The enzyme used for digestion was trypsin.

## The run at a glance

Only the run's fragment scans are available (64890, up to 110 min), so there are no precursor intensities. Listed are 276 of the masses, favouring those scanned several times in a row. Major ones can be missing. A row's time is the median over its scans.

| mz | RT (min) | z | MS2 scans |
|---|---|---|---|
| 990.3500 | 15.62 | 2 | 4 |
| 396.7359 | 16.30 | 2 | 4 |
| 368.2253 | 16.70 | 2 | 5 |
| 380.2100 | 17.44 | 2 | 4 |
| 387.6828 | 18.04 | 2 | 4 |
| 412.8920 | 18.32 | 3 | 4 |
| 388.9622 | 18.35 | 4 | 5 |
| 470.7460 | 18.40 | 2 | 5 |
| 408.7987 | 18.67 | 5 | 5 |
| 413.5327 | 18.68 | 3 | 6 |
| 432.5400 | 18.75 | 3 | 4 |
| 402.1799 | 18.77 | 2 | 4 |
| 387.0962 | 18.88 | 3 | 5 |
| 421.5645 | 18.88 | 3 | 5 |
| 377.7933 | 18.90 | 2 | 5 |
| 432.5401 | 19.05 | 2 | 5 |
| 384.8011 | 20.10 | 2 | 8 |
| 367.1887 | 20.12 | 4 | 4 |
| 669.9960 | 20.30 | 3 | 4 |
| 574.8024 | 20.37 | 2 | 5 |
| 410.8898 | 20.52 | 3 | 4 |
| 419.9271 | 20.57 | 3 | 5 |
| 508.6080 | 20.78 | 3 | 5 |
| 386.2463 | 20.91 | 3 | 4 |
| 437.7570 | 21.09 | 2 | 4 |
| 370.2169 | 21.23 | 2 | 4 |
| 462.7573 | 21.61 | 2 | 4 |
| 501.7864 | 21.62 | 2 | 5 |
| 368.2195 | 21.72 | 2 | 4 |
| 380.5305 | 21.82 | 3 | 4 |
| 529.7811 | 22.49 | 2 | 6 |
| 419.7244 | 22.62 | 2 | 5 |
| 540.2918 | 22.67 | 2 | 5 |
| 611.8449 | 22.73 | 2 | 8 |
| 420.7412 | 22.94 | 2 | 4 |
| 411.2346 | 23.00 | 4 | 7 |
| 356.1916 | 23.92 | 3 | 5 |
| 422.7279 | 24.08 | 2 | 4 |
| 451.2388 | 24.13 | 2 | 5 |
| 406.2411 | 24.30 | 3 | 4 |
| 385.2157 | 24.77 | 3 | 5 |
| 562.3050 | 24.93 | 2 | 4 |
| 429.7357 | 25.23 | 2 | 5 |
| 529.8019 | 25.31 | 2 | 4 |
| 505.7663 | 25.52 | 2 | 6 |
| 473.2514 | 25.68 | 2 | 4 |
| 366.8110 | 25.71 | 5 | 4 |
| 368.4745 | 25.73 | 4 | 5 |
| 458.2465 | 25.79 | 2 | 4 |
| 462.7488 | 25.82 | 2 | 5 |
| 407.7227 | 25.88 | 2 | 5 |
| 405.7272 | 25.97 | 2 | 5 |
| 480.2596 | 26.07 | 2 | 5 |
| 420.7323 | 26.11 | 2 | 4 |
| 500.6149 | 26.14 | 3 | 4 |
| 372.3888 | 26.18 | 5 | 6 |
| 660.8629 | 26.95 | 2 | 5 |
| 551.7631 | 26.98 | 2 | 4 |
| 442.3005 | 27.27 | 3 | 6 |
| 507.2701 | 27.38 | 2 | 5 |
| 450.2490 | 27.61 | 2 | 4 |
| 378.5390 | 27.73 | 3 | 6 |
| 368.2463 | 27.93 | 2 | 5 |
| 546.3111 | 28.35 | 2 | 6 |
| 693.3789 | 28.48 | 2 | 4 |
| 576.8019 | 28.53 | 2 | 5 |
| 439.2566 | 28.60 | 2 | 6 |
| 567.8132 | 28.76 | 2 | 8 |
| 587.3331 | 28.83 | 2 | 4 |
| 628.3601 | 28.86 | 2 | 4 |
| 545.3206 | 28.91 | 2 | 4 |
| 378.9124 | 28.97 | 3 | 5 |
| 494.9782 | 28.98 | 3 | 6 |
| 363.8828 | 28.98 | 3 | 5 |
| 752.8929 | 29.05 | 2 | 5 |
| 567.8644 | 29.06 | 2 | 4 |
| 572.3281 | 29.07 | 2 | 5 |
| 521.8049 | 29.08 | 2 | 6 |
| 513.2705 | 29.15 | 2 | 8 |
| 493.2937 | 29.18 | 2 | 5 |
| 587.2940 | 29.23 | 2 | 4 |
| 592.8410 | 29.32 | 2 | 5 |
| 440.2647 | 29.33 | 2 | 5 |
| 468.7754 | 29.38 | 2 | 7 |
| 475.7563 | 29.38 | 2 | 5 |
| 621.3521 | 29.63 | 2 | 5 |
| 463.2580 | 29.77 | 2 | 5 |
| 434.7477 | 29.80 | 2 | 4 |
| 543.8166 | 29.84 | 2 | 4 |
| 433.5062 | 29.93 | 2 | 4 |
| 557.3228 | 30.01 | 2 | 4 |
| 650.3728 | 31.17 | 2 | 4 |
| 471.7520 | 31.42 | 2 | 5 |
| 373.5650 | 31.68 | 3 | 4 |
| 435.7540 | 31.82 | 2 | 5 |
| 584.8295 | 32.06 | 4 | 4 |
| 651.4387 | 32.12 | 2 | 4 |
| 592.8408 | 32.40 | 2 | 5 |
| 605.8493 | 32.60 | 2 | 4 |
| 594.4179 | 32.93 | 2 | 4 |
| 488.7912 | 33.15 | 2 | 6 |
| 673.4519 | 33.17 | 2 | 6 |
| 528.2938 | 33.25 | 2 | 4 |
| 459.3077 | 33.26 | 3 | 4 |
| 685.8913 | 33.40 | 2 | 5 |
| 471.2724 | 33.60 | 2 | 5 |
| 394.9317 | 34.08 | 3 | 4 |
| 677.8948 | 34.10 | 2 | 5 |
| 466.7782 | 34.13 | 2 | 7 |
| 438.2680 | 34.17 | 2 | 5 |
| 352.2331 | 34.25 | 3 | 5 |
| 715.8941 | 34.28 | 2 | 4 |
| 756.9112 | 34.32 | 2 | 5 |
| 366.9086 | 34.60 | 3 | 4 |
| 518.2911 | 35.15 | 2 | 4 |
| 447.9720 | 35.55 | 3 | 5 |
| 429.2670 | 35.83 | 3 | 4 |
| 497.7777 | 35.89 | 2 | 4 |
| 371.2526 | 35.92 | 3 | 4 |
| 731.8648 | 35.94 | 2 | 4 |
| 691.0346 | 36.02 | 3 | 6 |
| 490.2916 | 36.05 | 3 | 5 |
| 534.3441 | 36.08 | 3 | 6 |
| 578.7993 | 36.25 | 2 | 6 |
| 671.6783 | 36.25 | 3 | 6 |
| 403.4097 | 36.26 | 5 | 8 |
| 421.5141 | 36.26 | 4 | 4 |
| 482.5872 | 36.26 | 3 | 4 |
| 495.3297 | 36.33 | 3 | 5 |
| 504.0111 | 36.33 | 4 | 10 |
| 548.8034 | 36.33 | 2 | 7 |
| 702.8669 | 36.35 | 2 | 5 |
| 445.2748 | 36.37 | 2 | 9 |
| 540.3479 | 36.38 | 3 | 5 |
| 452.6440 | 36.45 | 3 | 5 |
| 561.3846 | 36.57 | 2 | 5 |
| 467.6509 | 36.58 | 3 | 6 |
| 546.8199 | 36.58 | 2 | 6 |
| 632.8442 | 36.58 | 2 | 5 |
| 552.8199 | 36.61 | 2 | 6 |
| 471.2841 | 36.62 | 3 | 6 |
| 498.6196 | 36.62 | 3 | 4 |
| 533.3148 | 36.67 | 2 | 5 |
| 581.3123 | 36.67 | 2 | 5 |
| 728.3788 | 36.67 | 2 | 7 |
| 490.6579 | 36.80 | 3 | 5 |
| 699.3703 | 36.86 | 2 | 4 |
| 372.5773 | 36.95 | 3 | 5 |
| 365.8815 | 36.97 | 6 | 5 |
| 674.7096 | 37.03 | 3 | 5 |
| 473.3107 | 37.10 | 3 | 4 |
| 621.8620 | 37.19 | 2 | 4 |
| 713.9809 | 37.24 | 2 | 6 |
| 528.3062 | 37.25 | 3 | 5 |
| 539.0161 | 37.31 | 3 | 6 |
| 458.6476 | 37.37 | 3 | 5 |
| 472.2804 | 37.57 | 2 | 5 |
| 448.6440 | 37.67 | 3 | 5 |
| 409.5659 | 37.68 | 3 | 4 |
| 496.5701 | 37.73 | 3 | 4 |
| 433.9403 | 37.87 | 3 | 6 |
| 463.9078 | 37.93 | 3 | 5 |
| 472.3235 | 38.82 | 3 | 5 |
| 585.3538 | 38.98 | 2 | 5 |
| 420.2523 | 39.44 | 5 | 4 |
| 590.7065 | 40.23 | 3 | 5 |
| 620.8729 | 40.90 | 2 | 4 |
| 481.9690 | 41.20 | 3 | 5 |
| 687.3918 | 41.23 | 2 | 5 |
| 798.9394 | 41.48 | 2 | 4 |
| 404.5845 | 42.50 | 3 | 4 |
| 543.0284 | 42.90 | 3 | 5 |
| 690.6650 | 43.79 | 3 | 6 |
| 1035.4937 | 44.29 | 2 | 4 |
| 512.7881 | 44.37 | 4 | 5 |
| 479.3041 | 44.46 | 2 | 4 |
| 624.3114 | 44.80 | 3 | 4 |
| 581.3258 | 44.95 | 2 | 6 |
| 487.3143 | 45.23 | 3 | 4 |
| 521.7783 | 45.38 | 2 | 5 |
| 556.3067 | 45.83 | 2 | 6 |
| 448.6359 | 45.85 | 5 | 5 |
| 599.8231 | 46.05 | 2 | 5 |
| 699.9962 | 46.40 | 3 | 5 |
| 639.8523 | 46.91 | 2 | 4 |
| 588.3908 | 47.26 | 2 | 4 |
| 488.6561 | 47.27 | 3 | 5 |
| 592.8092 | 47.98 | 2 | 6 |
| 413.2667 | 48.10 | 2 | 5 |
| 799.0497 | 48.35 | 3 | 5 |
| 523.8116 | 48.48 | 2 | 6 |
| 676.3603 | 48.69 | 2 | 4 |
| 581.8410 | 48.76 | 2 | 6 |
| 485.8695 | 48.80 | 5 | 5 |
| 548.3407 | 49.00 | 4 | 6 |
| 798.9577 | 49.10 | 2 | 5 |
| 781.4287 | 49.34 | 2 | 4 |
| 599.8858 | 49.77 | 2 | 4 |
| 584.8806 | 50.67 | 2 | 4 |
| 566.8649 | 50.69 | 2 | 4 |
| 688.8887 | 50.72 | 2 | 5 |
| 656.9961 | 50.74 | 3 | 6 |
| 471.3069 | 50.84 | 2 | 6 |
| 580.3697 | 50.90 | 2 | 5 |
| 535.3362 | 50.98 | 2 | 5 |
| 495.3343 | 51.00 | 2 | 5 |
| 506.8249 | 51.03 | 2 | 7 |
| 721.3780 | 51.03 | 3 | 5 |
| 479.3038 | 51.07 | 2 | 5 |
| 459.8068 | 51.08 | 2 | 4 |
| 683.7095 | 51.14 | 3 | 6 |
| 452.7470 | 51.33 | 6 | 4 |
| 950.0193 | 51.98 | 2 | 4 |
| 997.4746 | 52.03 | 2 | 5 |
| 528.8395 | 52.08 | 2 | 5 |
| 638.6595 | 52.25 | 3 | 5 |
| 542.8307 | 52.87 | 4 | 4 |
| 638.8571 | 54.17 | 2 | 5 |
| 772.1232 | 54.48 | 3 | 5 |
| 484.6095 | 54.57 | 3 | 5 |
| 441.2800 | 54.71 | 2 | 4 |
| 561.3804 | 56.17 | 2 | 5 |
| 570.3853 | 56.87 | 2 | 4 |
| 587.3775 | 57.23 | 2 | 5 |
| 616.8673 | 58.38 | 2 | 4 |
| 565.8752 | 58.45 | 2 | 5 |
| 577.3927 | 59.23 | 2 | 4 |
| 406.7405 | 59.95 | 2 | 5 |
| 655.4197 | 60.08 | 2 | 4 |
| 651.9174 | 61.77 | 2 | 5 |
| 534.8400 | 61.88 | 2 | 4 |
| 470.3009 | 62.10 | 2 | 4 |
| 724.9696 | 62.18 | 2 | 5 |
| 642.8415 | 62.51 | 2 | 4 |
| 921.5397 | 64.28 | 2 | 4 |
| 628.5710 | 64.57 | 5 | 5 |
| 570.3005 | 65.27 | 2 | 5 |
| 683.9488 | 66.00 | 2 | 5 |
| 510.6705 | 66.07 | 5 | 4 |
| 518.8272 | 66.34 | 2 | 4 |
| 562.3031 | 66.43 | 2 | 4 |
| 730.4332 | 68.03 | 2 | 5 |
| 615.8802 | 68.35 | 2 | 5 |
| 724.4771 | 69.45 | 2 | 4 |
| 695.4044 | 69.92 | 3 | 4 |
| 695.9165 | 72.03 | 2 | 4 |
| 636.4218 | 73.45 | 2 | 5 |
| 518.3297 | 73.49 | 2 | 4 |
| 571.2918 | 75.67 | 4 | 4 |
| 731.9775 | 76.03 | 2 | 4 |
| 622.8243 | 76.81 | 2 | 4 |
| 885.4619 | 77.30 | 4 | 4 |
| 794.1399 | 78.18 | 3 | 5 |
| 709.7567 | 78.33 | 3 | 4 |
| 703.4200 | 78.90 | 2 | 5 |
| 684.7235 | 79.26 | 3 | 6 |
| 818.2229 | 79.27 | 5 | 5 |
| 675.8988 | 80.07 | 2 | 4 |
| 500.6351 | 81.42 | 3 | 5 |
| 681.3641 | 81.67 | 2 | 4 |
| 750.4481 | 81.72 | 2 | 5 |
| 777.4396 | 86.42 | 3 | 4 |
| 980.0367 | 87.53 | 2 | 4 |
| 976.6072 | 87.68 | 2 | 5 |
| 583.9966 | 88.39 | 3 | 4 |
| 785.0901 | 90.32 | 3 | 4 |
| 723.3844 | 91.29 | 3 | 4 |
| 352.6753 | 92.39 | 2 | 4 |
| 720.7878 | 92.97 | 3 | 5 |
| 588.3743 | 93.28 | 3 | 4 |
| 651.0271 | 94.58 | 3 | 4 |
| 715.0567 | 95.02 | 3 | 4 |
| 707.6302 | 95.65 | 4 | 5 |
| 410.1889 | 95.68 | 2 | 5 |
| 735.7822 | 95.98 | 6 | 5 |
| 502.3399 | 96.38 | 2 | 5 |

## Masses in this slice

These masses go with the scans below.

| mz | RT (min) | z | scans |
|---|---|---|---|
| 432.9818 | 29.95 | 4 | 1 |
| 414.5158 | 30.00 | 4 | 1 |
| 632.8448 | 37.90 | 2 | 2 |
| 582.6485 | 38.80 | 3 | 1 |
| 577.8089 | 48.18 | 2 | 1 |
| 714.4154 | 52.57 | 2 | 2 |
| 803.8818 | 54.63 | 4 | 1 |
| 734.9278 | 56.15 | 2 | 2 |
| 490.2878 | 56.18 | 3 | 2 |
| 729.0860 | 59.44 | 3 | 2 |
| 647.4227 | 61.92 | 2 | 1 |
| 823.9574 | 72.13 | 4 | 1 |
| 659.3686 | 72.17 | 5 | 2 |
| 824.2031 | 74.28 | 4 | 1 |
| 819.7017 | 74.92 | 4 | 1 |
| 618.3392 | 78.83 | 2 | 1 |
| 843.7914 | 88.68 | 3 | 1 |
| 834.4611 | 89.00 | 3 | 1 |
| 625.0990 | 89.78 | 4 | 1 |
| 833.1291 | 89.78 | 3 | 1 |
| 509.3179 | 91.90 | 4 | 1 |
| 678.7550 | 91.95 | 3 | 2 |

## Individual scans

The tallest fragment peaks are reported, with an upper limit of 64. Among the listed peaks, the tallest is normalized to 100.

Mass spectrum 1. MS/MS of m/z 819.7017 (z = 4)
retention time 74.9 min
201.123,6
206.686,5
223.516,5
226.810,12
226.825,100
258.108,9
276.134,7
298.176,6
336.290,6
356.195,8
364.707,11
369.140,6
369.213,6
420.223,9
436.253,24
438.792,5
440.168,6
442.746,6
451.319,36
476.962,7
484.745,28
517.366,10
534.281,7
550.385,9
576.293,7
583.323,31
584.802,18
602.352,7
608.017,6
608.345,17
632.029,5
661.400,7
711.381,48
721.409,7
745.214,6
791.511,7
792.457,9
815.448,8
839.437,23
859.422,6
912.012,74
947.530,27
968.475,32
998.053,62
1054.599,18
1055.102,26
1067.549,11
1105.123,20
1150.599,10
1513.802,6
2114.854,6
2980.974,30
Assigned peaks: y14++ (912.01); y16++ (998.05); b3 (711.38); y1 (451.32); b5 (968.48); b2 (583.32); y15++ (947.53); y17++ isotope (1055.10); b1 (436.25); b4 (839.44); y18++ (1105.12); y17++ (1054.60); y14+++ (608.35); b6 (1067.55); y2 (550.39); QE internal (258.11); precursor-NH3++++ (815.45); y10++ (721.41); FQ internal (276.13); y8++ (602.35); VT internal (201.12); y15+++ (632.03)
Sequences that fit:
  [TMTpro]-MFQQEVTITAPNGLHTRPAAQ[Ammonia-loss]FVK[TMTpro]	0.50
  [TMTpro]-MFQQEVTITAPN[Ammonia-loss]GLHTRPAAQFVK[TMTpro]	0.20
These differ only in where the modification sits.

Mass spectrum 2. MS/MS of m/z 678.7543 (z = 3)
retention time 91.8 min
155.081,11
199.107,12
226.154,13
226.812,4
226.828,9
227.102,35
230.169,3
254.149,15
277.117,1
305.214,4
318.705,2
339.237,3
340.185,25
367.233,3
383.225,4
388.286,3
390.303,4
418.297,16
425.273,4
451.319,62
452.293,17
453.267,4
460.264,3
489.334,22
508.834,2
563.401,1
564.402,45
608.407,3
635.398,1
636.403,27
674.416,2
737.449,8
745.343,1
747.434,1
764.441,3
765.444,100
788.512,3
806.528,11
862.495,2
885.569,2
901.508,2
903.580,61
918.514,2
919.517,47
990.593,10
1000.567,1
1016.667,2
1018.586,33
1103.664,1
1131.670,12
Assigned peaks: b4 (765.44); y1 (451.32); y5 (903.58); b6 (919.52); y2 (564.40); EP internal (227.10); b7 (1018.59); b3 (636.40); IPE internal (340.19); b2 (489.33); y5++ (452.29); b1 (418.30); PGV internal (254.15); b8 (1131.67); EP-CO internal (199.11); y4 (806.53); PG internal (155.08); a7 (990.59); a4 (737.45); IPEL internal (453.27); a1 (390.30); cleaved tag (305.21); PGVI internal (367.23); y4-H2O (788.51); a3 (608.41); b6-H2O (901.51); b5 (862.50); y6++ (508.83); y6 (1016.67); y5-H2O (885.57); FE internal (277.12); b7-H2O (1000.57); b4-H2O (747.43)
Sequences that fit:
  [TMTpro]-LAFEPGVIPELLK[TMTpro]	0.99

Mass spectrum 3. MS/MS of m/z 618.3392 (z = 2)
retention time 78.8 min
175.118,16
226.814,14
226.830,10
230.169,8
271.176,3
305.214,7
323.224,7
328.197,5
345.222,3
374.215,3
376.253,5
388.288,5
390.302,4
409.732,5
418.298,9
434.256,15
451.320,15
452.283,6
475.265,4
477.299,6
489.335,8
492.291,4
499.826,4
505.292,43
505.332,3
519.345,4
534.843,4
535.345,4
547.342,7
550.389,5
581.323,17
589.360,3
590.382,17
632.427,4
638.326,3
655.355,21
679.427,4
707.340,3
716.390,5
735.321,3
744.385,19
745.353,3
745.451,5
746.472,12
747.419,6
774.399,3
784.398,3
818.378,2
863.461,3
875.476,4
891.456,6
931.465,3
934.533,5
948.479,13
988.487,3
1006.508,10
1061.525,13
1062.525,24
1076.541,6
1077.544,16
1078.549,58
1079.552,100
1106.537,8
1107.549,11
Assigned peaks: y5 (655.36); b3 (744.39); b2 (581.32); y1 (175.12); b5 (948.48); cleaved tag (305.21); b4 (891.46); b1 (452.28); a3 (716.39); y3-NH3 (328.20); y4-NH3 (475.27); y4 (492.29); y6 (784.40); y2-NH3 (271.18); y3 (345.22); a4 (863.46); y5-NH3 (638.33)
Sequences that fit:
  [TMTpro]-FEYFGLR	0.99

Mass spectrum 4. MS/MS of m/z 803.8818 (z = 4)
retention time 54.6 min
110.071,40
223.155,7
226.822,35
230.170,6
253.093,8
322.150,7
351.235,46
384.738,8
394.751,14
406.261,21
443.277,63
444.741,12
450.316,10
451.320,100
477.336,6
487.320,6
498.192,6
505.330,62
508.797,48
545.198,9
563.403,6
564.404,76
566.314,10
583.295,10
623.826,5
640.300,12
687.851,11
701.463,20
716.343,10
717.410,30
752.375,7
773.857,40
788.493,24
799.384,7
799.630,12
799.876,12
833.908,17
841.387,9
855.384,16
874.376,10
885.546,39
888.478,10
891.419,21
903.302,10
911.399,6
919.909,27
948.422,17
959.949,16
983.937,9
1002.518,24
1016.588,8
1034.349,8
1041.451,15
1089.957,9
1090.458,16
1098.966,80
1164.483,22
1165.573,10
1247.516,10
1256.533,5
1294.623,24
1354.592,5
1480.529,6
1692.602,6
Assigned peaks: y1 (451.32); b17++ (1098.97); y2 (564.40); y5++ (443.28); b2 (505.33); y6++ (508.80); y3++ (351.24); H immonium (110.07); b11++ (773.86); y5 (885.55); b4 (717.41); b13++ (919.91); b9 (1294.62); y4 (788.49); b7 (1002.52); b18++ (1164.48); y13++ (891.42); b1 (406.26); y3 (701.46); y12++ (833.91); b14++ (948.42); b12++ (855.38); y14++ (959.95); b17-NH3++ (1090.46); b16++ (1041.45); y4++ (394.75); precursor-NH3++++ isotope (799.88); precursor-NH3++++ (799.63); y14+++ (640.30); y10++ (687.85); b8 (1165.57); y7++ (566.31); b6 (888.48); b20-H2O++ (1247.52); b10++ (716.34); b17-H2O++ (1089.96); b15++ (983.94); YEHD internal (545.20); HD internal (253.09); y6 (1016.59); PSH internal (322.15); precursor-H2O++++ (799.38); y11++ (752.38); a2 (477.34); b2-H2O (487.32); PDNGN internal (498.19); b13-NH3++ (911.40); b20++ (1256.53); y21++ (1354.59); y8++ (623.83)
Sequences that fit:
  [TMTpro]-TVPDNGNYEHDYEGADDMPSHIK[TMTpro]	0.99

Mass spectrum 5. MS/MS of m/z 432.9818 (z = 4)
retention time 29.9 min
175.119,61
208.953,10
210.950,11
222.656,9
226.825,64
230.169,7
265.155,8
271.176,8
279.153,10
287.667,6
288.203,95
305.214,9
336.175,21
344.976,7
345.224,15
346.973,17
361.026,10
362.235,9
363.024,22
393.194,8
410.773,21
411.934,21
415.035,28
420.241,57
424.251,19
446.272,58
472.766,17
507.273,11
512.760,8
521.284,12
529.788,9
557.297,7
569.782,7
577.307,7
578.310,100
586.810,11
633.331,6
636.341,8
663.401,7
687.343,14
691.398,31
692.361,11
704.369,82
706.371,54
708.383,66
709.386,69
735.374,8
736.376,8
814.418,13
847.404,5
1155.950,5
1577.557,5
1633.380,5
Assigned peaks: y1 (175.12); b1 (420.24); b3++ (336.18); y8++ (472.77); y7-NH3 (814.42); y10++ (586.81); b2++ (279.15); cleaved tag (305.21); y9++ (529.79); y3++ (222.66); b4++ (393.19); b7-H2O++ (512.76); b2 (557.30); b8-H2O++ (569.78)
Sequences that fit:
  [TMTpro]-DHNNLGSNELRR	0.98

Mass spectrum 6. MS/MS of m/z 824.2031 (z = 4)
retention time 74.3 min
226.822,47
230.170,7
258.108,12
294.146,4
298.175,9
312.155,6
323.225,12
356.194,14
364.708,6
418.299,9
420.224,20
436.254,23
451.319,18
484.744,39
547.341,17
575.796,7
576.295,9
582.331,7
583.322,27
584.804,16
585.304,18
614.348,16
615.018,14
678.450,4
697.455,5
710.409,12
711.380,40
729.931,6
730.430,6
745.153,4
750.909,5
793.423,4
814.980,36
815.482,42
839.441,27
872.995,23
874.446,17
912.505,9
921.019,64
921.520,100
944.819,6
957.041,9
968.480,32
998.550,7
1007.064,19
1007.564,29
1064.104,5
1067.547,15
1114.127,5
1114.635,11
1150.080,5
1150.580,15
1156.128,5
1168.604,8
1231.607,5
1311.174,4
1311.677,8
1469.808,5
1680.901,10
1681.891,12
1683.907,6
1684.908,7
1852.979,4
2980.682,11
Assigned peaks: y14++ isotope (921.52); y14++ (921.02); y12++ isotope (815.48); b3 (711.38); y12++ (814.98); b5 (968.48); y16++ isotope (1007.56); b2 (583.32); b4 (839.44); b1 (436.25); y16++ (1007.06); y1 (451.32); y14+++ (614.35); b7-H2O (1150.58); b6 (1067.55); y18++ isotope (1114.64); y14-NH3++ (912.51); b7 (1168.60); y16-NH3++ (998.55); y10++ isotope (730.43); y10++ (729.93); y3 (697.46); y18++ (1114.13)
Sequences that fit:
  [TMTpro]-MFQQEVTITAPN[Deamidated]GLHTRPAAQFVK[TMTpro]	0.99

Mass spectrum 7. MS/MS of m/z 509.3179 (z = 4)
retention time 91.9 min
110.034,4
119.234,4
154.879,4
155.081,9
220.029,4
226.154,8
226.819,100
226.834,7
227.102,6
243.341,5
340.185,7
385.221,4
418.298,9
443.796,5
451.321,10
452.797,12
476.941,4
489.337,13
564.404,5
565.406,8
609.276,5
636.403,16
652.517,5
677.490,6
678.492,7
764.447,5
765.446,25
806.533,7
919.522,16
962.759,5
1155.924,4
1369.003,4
Same neutral mass as scan 2, at another charge and at about the same time. The peaks in common include scan 2's b1, b2, b3, b4, b6, y1, y2 and y4.
Assigned peaks: b4 (765.45); b3 (636.40); b6 (919.52); b2 (489.34); y1 (451.32); b1 (418.30); IPE internal (340.19); y4 (806.53); y3 (677.49); y2 (564.40)
Sequences that fit:
  [TMTpro]-LAFEPGVIPELLK[TMTpro]	0.99

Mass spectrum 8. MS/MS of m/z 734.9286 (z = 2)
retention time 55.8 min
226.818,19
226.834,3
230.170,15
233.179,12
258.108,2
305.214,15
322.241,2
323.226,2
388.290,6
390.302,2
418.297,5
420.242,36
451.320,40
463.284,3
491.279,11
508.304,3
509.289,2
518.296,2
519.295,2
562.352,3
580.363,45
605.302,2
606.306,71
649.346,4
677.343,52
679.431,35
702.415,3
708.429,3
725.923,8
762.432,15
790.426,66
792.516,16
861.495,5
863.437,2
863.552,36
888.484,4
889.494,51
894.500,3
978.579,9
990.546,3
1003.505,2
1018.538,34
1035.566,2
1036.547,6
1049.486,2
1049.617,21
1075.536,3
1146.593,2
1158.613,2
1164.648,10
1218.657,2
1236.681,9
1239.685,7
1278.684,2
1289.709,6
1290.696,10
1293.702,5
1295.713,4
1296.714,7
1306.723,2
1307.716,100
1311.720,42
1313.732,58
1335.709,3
Assigned peaks: b3 (606.31); b5 (790.43); b4 (677.34); b6 (889.49); y2 (580.36); y1 (451.32); b1 (420.24); y5 (863.55); y3 (679.43); b7 (1018.54); y7 (1049.62); y4 (792.52); cleaved tag (305.21); a5 (762.43); b2 (491.28); y6 (978.58); precursor-H2O++ (725.92); a6 (861.50); a4 (649.35); a7 (990.55); y2-H2O (562.35); a2 (463.28); ADA internal (258.11)
Sequences that fit:
  [TMTpro]-DADALVEK[TMTpro]	0.99

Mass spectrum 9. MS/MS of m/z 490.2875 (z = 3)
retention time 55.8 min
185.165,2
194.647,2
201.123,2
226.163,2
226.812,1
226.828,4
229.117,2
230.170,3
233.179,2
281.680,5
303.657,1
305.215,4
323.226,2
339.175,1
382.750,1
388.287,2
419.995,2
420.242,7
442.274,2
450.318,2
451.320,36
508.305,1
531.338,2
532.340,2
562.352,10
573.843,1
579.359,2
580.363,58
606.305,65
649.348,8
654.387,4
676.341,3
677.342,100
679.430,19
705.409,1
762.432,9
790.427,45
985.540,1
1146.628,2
The same neutral mass as scan 8, at another charge and at about the same time. The peaks in common include scan 8's b1, b3, b4, b5, y1, y2 and y3.
Assigned peaks: b4 (677.34); b3 (606.31); y2 (580.36); b5 (790.43); y1 (451.32); y3 (679.43); y2-H2O (562.35); a5 (762.43); a4 (649.35); b1 (420.24); y2-H2O++ (281.68); cleaved tag (305.22); VE-CO internal (201.12); y1++ (226.16); VE internal (229.12)
Sequences that fit:
  [TMTpro]-DADALVEK[TMTpro]	0.99

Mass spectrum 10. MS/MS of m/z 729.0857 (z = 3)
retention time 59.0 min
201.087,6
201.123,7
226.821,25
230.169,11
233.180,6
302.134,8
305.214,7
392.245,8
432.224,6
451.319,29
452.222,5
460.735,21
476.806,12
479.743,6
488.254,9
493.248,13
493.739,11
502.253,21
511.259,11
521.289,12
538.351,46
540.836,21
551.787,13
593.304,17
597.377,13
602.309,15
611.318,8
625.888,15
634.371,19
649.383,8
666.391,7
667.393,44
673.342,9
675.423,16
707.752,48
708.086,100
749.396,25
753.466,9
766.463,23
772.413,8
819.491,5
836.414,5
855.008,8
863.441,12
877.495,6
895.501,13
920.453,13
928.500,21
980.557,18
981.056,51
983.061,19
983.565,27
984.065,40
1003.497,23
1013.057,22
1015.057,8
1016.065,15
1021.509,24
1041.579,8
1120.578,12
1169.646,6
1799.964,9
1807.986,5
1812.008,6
Assigned peaks: precursor-CH4SO+++ isotope (708.09); precursor-CH4SO+++ (707.75); b4++ (540.84); y10-CH4SO (928.50); b7++ (675.42); b6++ (625.89); b5++ (597.38); b3++ (476.81); b9++ (753.47); y7-CH4SO (673.34); y11-CH4SO (1041.58); y8-CH4SO (772.41); b1 (392.25); cleaved tag (305.21); y12-CH4SO (1169.65); y8 (836.41)
Sequences that fit:
  [TMTpro]-SK[TMTpro]QQIGVVGM[Oxidation]AVMGR	0.60
  [TMTpro]-SK[TMTpro]QQIGVVGMAVM[Oxidation]GR	0.30
These differ only in where the modification sits.
Likely co-fragmented peptide: [TMTpro]-SELDNGTVTAEVESK[TMTpro], charge 3, m/z 729.73; its peaks: y1 (451.32); b2 (521.29); y2 (538.35); b3 (634.37); y3 (667.39); b4 (749.40); y4 (766.46); b5 (863.44); y5 (895.50); b7 (1021.51); b8 (1120.58)

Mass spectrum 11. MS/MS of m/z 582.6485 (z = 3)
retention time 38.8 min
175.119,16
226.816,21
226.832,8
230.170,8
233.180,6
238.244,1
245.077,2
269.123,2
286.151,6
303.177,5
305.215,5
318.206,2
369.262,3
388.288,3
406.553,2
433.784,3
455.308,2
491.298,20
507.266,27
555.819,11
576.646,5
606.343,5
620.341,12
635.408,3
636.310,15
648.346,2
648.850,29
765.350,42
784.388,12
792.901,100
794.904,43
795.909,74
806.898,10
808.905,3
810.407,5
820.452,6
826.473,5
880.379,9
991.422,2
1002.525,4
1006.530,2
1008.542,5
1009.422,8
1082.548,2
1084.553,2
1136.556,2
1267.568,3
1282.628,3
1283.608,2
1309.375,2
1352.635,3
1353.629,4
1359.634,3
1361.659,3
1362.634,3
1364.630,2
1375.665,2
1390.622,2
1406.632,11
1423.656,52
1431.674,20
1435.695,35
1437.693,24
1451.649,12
Assigned peaks: y6 (765.35); b6++ (648.85); y4 (507.27); b3++ (491.30); y1 (175.12); y5 (636.31); b5++ (620.34); b4++ (555.82); y7 (880.38); y8 (1009.42); y2-NH3 (286.15); cleaved tag (305.22); y2 (303.18); precursor-H2O+++ (576.65); b1++ (369.26); b2++ (433.78); y8-H2O (991.42)
Sequences that fit:
  [TMTpro]-K[TMTpro]EDEEGFQR	0.99

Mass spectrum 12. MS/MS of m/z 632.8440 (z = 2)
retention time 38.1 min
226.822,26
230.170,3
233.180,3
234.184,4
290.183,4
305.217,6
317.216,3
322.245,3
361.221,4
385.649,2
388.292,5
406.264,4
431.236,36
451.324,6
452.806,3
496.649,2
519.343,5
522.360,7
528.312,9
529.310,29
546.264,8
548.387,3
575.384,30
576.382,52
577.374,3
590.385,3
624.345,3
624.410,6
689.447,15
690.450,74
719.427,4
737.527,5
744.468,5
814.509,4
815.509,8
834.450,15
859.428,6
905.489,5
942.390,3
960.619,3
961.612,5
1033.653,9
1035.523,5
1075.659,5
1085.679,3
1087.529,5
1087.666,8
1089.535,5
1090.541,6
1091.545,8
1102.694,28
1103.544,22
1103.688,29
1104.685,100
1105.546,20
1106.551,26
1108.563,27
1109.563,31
Assigned peaks: y4 (431.24); b5 (834.45); y5 (546.26); cleaved tag (305.22); y8 (859.43); b6 (905.49); b2 (519.34); b4 (719.43); b1 (406.26); b3 (590.39)
Sequences that fit:
  [TMTpro]-TLAEDANAR	0.90

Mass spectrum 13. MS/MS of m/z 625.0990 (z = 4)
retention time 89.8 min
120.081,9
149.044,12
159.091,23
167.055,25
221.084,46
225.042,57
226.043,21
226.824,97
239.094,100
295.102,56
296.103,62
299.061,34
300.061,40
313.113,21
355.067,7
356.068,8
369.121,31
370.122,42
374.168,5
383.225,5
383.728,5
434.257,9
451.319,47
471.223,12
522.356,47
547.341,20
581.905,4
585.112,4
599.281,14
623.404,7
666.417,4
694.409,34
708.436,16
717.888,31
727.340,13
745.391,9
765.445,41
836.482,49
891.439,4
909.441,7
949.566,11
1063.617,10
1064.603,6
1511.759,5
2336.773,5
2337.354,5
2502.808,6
Assigned peaks: b5 (836.48); y1 (451.32); y2 (522.36); b4 (765.45); b3 (694.41); y9++ (717.89); W immonium (159.09); b2 (547.34); y3 (708.44); PPFEQ internal (599.28); PPFEQQ internal (727.34); PPFE internal (471.22); b6 (949.57); b7 (1063.62); F immonium (120.08); b1 (434.26); PFE internal (374.17); a3 (666.42)
Sequences that fit:
  [TMTpro]-ELFAALNPPFEQQWAK[TMTpro]	0.99

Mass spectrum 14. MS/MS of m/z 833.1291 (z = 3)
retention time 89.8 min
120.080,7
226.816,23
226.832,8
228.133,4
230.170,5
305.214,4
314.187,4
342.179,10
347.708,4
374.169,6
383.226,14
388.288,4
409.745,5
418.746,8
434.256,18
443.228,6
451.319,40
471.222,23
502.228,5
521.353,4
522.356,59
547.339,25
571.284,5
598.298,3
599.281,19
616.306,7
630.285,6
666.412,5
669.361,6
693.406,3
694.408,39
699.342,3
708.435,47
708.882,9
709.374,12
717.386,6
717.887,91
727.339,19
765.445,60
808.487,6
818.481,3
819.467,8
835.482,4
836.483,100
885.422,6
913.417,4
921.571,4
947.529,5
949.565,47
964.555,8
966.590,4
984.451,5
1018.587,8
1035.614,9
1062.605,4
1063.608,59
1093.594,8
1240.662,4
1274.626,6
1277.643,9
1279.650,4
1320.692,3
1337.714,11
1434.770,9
Same neutral mass as scan 13, in a different charge state and at about the same time. Recurring here: scan 13's b4, b5, b6, b7, y1, y2, y3 and y9++.
Assigned peaks: b5 (836.48); y9++ (717.89); b4 (765.45); y2 (522.36); b7 (1063.61); y3 (708.44); b6 (949.57); y1 (451.32); b3 (694.41); b2 (547.34); PPFE internal (471.22); PPFEQQ internal (727.34); PPFEQ internal (599.28); b1 (434.26); y9-NH3++ (709.37); y8 (1337.71); PPF internal (342.18); y9-H2O++ (708.88); a7 (1035.61); y9 (1434.77); y4-NH3 (819.47); y4++ (418.75); y5 (964.56); y6 (1093.59); F immonium (120.08); y8++ (669.36); a5 (808.49); PFE internal (374.17); PFEQQ internal (630.29); PFEQ internal (502.23); y5-NH3 (947.53); a3 (666.41); cleaved tag (305.21); LN internal (228.13); y7 (1240.66); a6 (921.57); y4-H2O (818.48); y8-NH3 (1320.69)
Sequences that fit:
  [TMTpro]-ELFAALNPPFEQQWAK[TMTpro]	0.99

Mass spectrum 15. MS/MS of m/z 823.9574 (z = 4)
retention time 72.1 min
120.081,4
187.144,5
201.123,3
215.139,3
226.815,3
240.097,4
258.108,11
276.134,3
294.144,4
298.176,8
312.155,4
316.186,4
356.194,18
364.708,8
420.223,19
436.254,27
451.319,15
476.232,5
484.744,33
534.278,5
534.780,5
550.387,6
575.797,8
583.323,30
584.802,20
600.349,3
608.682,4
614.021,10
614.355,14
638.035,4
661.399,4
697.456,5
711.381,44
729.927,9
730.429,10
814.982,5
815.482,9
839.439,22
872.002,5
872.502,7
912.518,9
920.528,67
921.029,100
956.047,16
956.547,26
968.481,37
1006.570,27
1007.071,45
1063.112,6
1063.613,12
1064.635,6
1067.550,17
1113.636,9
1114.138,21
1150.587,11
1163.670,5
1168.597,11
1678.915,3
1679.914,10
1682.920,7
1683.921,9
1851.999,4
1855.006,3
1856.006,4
Against scan 6, this peptide measures about 0.98 Da lighter. Recurring here: scan 6's b4, b5, b6, b7, y1, y3, y10++ and y12++. Shifted by that mass, divided by the ion's charge: that scan's y14++ to 920.53, y14+++ to 614.02, y16++ to 1006.57, y18++ to 1113.64.
Assigned peaks: y14++ isotope (921.03); y14++ (920.53); y16++ isotope (1007.07); b3 (711.38); b5 (968.48); b2 (583.32); b1 (436.25); y16++ (1006.57); y15++ isotope (956.55); b4 (839.44); y18++ isotope (1114.14); b6 (1067.55); y15++ (956.05); y1 (451.32); y14+++ isotope (614.36); y17++ isotope (1063.61); b7-H2O (1150.59); QE internal (258.11); b7 (1168.60); y14+++ (614.02); y10++ isotope (730.43); y18++ (1113.64); y10++ (729.93); y12++ isotope (815.48); TIT-H2O internal (298.18); y13++ isotope (872.50); y2 (550.39); y17++ (1063.11); y7 (1064.64); TI-CO internal (187.14); y12++ (814.98); y13++ (872.00); y3 (697.46); QE-H2O internal (240.10); y9++ (661.40); F immonium (120.08); TIT internal (316.19); FQ internal (276.13); VT internal (201.12); TI internal (215.14)
Sequences that fit:
  [TMTpro]-MFQQEVTITAPNGLHTRPAAQFVK[TMTpro]	0.99

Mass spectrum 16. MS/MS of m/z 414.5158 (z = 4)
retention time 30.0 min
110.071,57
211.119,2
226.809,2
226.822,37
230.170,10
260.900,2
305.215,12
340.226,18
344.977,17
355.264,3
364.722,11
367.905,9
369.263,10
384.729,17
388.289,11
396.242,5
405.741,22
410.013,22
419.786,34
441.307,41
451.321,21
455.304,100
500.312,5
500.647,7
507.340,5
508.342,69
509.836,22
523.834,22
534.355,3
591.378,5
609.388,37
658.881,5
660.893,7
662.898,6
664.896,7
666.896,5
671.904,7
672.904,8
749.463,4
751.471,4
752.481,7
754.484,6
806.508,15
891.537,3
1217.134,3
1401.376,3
Assigned peaks: b3++ (455.30); y2 (508.34); H immonium (110.07); y3 (609.39); b2++ (419.79); precursor-H2O++++ (410.01); b4++ (523.83); y1 (451.32); cleaved tag (305.22); y4-H2O++ (364.72); b1++ (369.26); y3-H2O (591.38)
Sequences that fit:
  [TMTpro]-K[TMTpro]TAHTGK[TMTpro]	0.99

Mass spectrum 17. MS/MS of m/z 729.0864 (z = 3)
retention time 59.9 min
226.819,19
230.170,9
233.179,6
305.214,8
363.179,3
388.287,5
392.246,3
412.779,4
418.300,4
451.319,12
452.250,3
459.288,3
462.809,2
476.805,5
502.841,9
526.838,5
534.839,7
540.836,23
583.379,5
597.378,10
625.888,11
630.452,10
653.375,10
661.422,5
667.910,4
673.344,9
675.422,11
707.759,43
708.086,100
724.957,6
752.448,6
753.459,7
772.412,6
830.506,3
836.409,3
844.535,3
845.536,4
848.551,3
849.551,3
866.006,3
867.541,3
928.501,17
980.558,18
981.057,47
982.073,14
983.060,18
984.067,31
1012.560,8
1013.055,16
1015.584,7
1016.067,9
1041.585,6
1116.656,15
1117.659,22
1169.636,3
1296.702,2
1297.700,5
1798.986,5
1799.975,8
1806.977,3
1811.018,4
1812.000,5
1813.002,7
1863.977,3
Assigned peaks: b4++ (540.84); y10-CH4SO (928.50); b7++ (675.42); b6++ (625.89); b5++ (597.38); y7-CH4SO (673.34); cleaved tag (305.21); b8++ (724.96); y11-CH4SO (1041.59); y8-CH4SO (772.41); y13-CH4SO (1297.70); b3++ (476.81); b2++ (412.78); y8 (836.41); y12-CH4SO (1169.64); y3 (363.18); b1 (392.25)
Sequences that fit:
  [TMTpro]-SK[TMTpro]QQIGVVGM[Oxidation]AVMGR	0.85

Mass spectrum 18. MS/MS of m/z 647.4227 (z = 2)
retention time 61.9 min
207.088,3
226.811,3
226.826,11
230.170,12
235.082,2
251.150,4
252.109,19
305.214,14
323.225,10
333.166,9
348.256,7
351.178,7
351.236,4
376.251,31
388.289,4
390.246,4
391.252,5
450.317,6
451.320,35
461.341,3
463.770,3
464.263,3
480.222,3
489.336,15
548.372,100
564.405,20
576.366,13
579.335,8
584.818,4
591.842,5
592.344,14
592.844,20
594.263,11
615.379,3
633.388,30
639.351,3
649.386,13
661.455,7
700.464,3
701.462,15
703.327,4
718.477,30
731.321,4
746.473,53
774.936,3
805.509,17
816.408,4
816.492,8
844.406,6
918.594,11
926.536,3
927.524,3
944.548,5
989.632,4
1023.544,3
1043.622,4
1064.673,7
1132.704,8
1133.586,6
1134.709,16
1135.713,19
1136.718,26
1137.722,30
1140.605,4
Assigned peaks: y2 (548.37); b5 (746.47); y1 (451.32); b1 (376.25); y4 (718.48); b4 (633.39); y5 (805.51); b2 (489.34); cleaved tag (305.21); b3 (576.37); y6 (918.59); a1 (348.26); y3 (661.46); a2 (461.34); b4-H2O (615.38); y4-H2O (700.46)
Sequences that fit:
  [TMTpro]-ALSGLPK[TMTpro]	0.99

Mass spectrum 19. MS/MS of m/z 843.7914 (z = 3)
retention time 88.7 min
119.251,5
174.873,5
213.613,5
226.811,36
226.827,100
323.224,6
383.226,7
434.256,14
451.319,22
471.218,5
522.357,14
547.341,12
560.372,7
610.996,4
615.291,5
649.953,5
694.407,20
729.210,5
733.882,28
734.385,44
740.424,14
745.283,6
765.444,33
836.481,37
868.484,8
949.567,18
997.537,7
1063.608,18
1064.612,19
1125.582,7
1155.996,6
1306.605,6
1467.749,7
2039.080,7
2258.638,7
Against scan 13, this peptide measures about 31.99 Da heavier. Shared peaks include that scan's b2, b3, b4, b5, b6, b7, y1 and y2. Moved by the same mass, divided by the ion's charge: scan 13's y3 to 740.42, y9++ to 733.88.
Assigned peaks: y9++ isotope (734.39); b5 (836.48); b4 (765.44); y9++ (733.88); y1 (451.32); b3 (694.41); b7 isotope (1064.61); b7 (1063.61); b6 (949.57); b1 (434.26); y2 (522.36); y3 (740.42); b2 (547.34); y4 (868.48); y6 (1125.58)
Sequences that fit:
  [TMTpro]-ELFAALNPPFEQQW[Dioxidation]AK[TMTpro]	0.90

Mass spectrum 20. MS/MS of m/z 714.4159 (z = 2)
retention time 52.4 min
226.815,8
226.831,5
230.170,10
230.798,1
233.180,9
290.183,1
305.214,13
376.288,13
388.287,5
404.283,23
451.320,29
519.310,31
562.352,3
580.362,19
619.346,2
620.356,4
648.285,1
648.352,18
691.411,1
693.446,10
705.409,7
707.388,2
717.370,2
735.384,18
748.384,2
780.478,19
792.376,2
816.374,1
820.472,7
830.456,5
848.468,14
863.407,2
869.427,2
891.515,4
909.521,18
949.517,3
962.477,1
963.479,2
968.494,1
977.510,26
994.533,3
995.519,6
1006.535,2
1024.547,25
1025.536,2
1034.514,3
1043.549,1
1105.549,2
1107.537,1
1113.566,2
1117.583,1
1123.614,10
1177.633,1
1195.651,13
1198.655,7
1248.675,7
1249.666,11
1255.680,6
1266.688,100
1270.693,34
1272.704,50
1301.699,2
Assigned peaks: b2 (519.31); y1 (451.32); b6 (977.51); y6 (1024.55); b1 (404.28); y4 (780.48); y2 (580.36); b4 (735.38); y5 (909.52); b3 (648.35); b5 (848.47); cleaved tag (305.21); a1 (376.29); y3 (693.45); a5 (820.47); precursor-H2O++ (705.41); b5-H2O (830.46); a3 (620.36); y5-H2O (891.52); y2-H2O (562.35); a6 (949.52); y6-H2O (1006.54); a4 (707.39); b4-H2O (717.37)
Sequences that fit:
  [TMTpro]-VDESLEK[TMTpro]	0.99

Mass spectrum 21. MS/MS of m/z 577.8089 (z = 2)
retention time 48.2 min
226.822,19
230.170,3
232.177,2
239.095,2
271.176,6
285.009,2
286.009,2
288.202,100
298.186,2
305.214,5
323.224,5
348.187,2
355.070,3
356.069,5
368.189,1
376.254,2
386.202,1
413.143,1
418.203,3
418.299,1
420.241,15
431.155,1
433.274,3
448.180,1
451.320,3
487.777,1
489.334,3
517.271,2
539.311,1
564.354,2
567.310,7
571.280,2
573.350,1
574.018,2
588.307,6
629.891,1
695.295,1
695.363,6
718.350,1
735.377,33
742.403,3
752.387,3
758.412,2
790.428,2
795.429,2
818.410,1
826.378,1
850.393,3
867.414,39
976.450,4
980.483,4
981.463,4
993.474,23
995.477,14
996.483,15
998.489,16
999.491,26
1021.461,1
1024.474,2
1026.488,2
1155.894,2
Assigned peaks: y2 (288.20); b5 (867.41); y6 (735.38); b1 (420.24); b2 (567.31); b3 (695.36); y5 (588.31); y2-NH3 (271.18); cleaved tag (305.21); b5-NH3 (850.39); b4 (752.39); y5-NH3 (571.28); a2 (539.31); y6++ (368.19); y6-NH3 (718.35); FQGD internal (448.18); y3-NH3 (386.20)
Sequences that fit:
  [TMTpro]-DFQGDLR	0.99

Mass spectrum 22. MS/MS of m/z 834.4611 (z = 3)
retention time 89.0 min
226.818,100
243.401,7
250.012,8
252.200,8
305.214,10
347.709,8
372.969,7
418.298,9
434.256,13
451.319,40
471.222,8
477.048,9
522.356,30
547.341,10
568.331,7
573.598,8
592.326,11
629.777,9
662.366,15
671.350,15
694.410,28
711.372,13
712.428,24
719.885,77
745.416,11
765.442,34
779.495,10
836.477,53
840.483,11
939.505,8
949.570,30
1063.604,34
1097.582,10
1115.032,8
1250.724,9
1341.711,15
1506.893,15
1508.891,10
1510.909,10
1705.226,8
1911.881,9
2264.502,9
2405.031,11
Relative to scan 13, the neutral mass is about 3.99 Da heavier. Recurring here: that scan's b2, b3, b4, b5, b6, b7, y1 and y2. Shifted by that mass, divided by the ion's charge: scan 13's y3 to 712.43, y9++ to 719.89.
Assigned peaks: y9++ (719.89); b5 (836.48); y1 (451.32); b7 (1063.60); b4 (765.44); b6 (949.57); y2 (522.36); b3 (694.41); y3 (712.43); y8-H2O++ (662.37); y8++ (671.35); y8 (1341.71); y9-NH3++ (711.37); b1 (434.26); y4 (840.48); y6 (1097.58); cleaved tag (305.21); b2 (547.34); PPFE internal (471.22)
Sequences that fit:
  [TMTpro]-ELFAALNPPFEQQW[Trp->Kynurenin]AK[TMTpro]	0.90

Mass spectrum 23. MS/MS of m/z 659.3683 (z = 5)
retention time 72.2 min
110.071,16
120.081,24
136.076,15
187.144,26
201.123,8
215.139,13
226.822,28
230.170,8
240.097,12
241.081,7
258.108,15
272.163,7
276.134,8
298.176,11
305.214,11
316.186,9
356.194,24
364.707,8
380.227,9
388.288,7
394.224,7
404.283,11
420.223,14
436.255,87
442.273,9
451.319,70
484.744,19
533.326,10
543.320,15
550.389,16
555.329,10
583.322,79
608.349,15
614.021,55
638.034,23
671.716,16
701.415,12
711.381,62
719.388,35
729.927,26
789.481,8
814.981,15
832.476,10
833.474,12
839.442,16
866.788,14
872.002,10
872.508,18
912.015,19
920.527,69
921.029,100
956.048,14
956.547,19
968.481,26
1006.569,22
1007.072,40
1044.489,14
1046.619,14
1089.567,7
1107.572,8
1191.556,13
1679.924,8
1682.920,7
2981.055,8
Same neutral mass as scan 15, at another charge and at about the same time. Recurring here: that scan's y2, y10++, y12++, y13++, y14++, y14+++, y15++ and y16++.
Assigned peaks: y14++ isotope (921.03); b1 (436.26); b2 (583.32); y1 (451.32); y14++ (920.53); b3 (711.38); y14+++ (614.02); y16++ isotope (1007.07); y10++ (729.93); b5 (968.48); TI-CO internal (187.14); F immonium (120.08); y16++ (1006.57); y14-NH3++ (912.02); y15++ isotope (956.55); y13++ isotope (872.51); H immonium (110.07); b4 (839.44); y2 (550.39); y12++ (814.98); QE internal (258.11); y15++ (956.05); TI internal (215.14); QE-H2O internal (240.10); TIT-H2O internal (298.18); cleaved tag (305.21); y13++ (872.00); a2 (555.33); TIT internal (316.19); FQ internal (276.13); VT internal (201.12)
Sequences that fit:
  [TMTpro]-MFQQEVTITAPNGLHTRPAAQFVK[TMTpro]	0.99

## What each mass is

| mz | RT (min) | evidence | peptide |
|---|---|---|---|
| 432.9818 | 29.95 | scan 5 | [TMTpro]-DHNNLGSNELRR |
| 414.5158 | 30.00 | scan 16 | [TMTpro]-K[TMTpro]TAHTGK[TMTpro] |
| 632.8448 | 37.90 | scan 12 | [TMTpro]-TLAEDANAR |
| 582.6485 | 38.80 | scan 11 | [TMTpro]-K[TMTpro]EDEEGFQR |
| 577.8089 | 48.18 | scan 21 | [TMTpro]-DFQGDLR |
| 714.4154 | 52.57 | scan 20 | [TMTpro]-VDESLEK[TMTpro] |
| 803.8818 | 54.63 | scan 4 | [TMTpro]-TVPDNGNYEHDYEGADDMPSHIK[TMTpro] |
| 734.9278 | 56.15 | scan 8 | [TMTpro]-DADALVEK[TMTpro] |
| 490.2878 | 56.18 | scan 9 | [TMTpro]-DADALVEK[TMTpro] |
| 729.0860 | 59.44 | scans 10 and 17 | [TMTpro]-SK[TMTpro]QQIGVVGM[Oxidation]AVMGR |
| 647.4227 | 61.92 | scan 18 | [TMTpro]-ALSGLPK[TMTpro] |
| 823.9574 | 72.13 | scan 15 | [TMTpro]-MFQQEVTITAPNGLHTRPAAQFVK[TMTpro] |
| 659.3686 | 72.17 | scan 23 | [TMTpro]-MFQQEVTITAPNGLHTRPAAQFVK[TMTpro] |
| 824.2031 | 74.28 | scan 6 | [TMTpro]-MFQQEVTITAPN[Deamidated]GLHTRPAAQFVK[TMTpro] |
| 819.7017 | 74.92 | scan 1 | [TMTpro]-MFQQEVTITAPNGLHTRPAAQ[Ammonia-loss]FVK[TMTpro] (only a guess) |
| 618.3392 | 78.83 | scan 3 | [TMTpro]-FEYFGLR |
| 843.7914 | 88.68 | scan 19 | [TMTpro]-ELFAALNPPFEQQW[Dioxidation]AK[TMTpro] |
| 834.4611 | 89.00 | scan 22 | [TMTpro]-ELFAALNPPFEQQW[Trp->Kynurenin]AK[TMTpro] |
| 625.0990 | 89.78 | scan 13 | [TMTpro]-ELFAALNPPFEQQWAK[TMTpro] |
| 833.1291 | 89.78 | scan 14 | [TMTpro]-ELFAALNPPFEQQWAK[TMTpro] |
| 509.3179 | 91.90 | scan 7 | [TMTpro]-LAFEPGVIPELLK[TMTpro] |
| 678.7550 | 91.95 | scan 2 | [TMTpro]-LAFEPGVIPELLK[TMTpro] |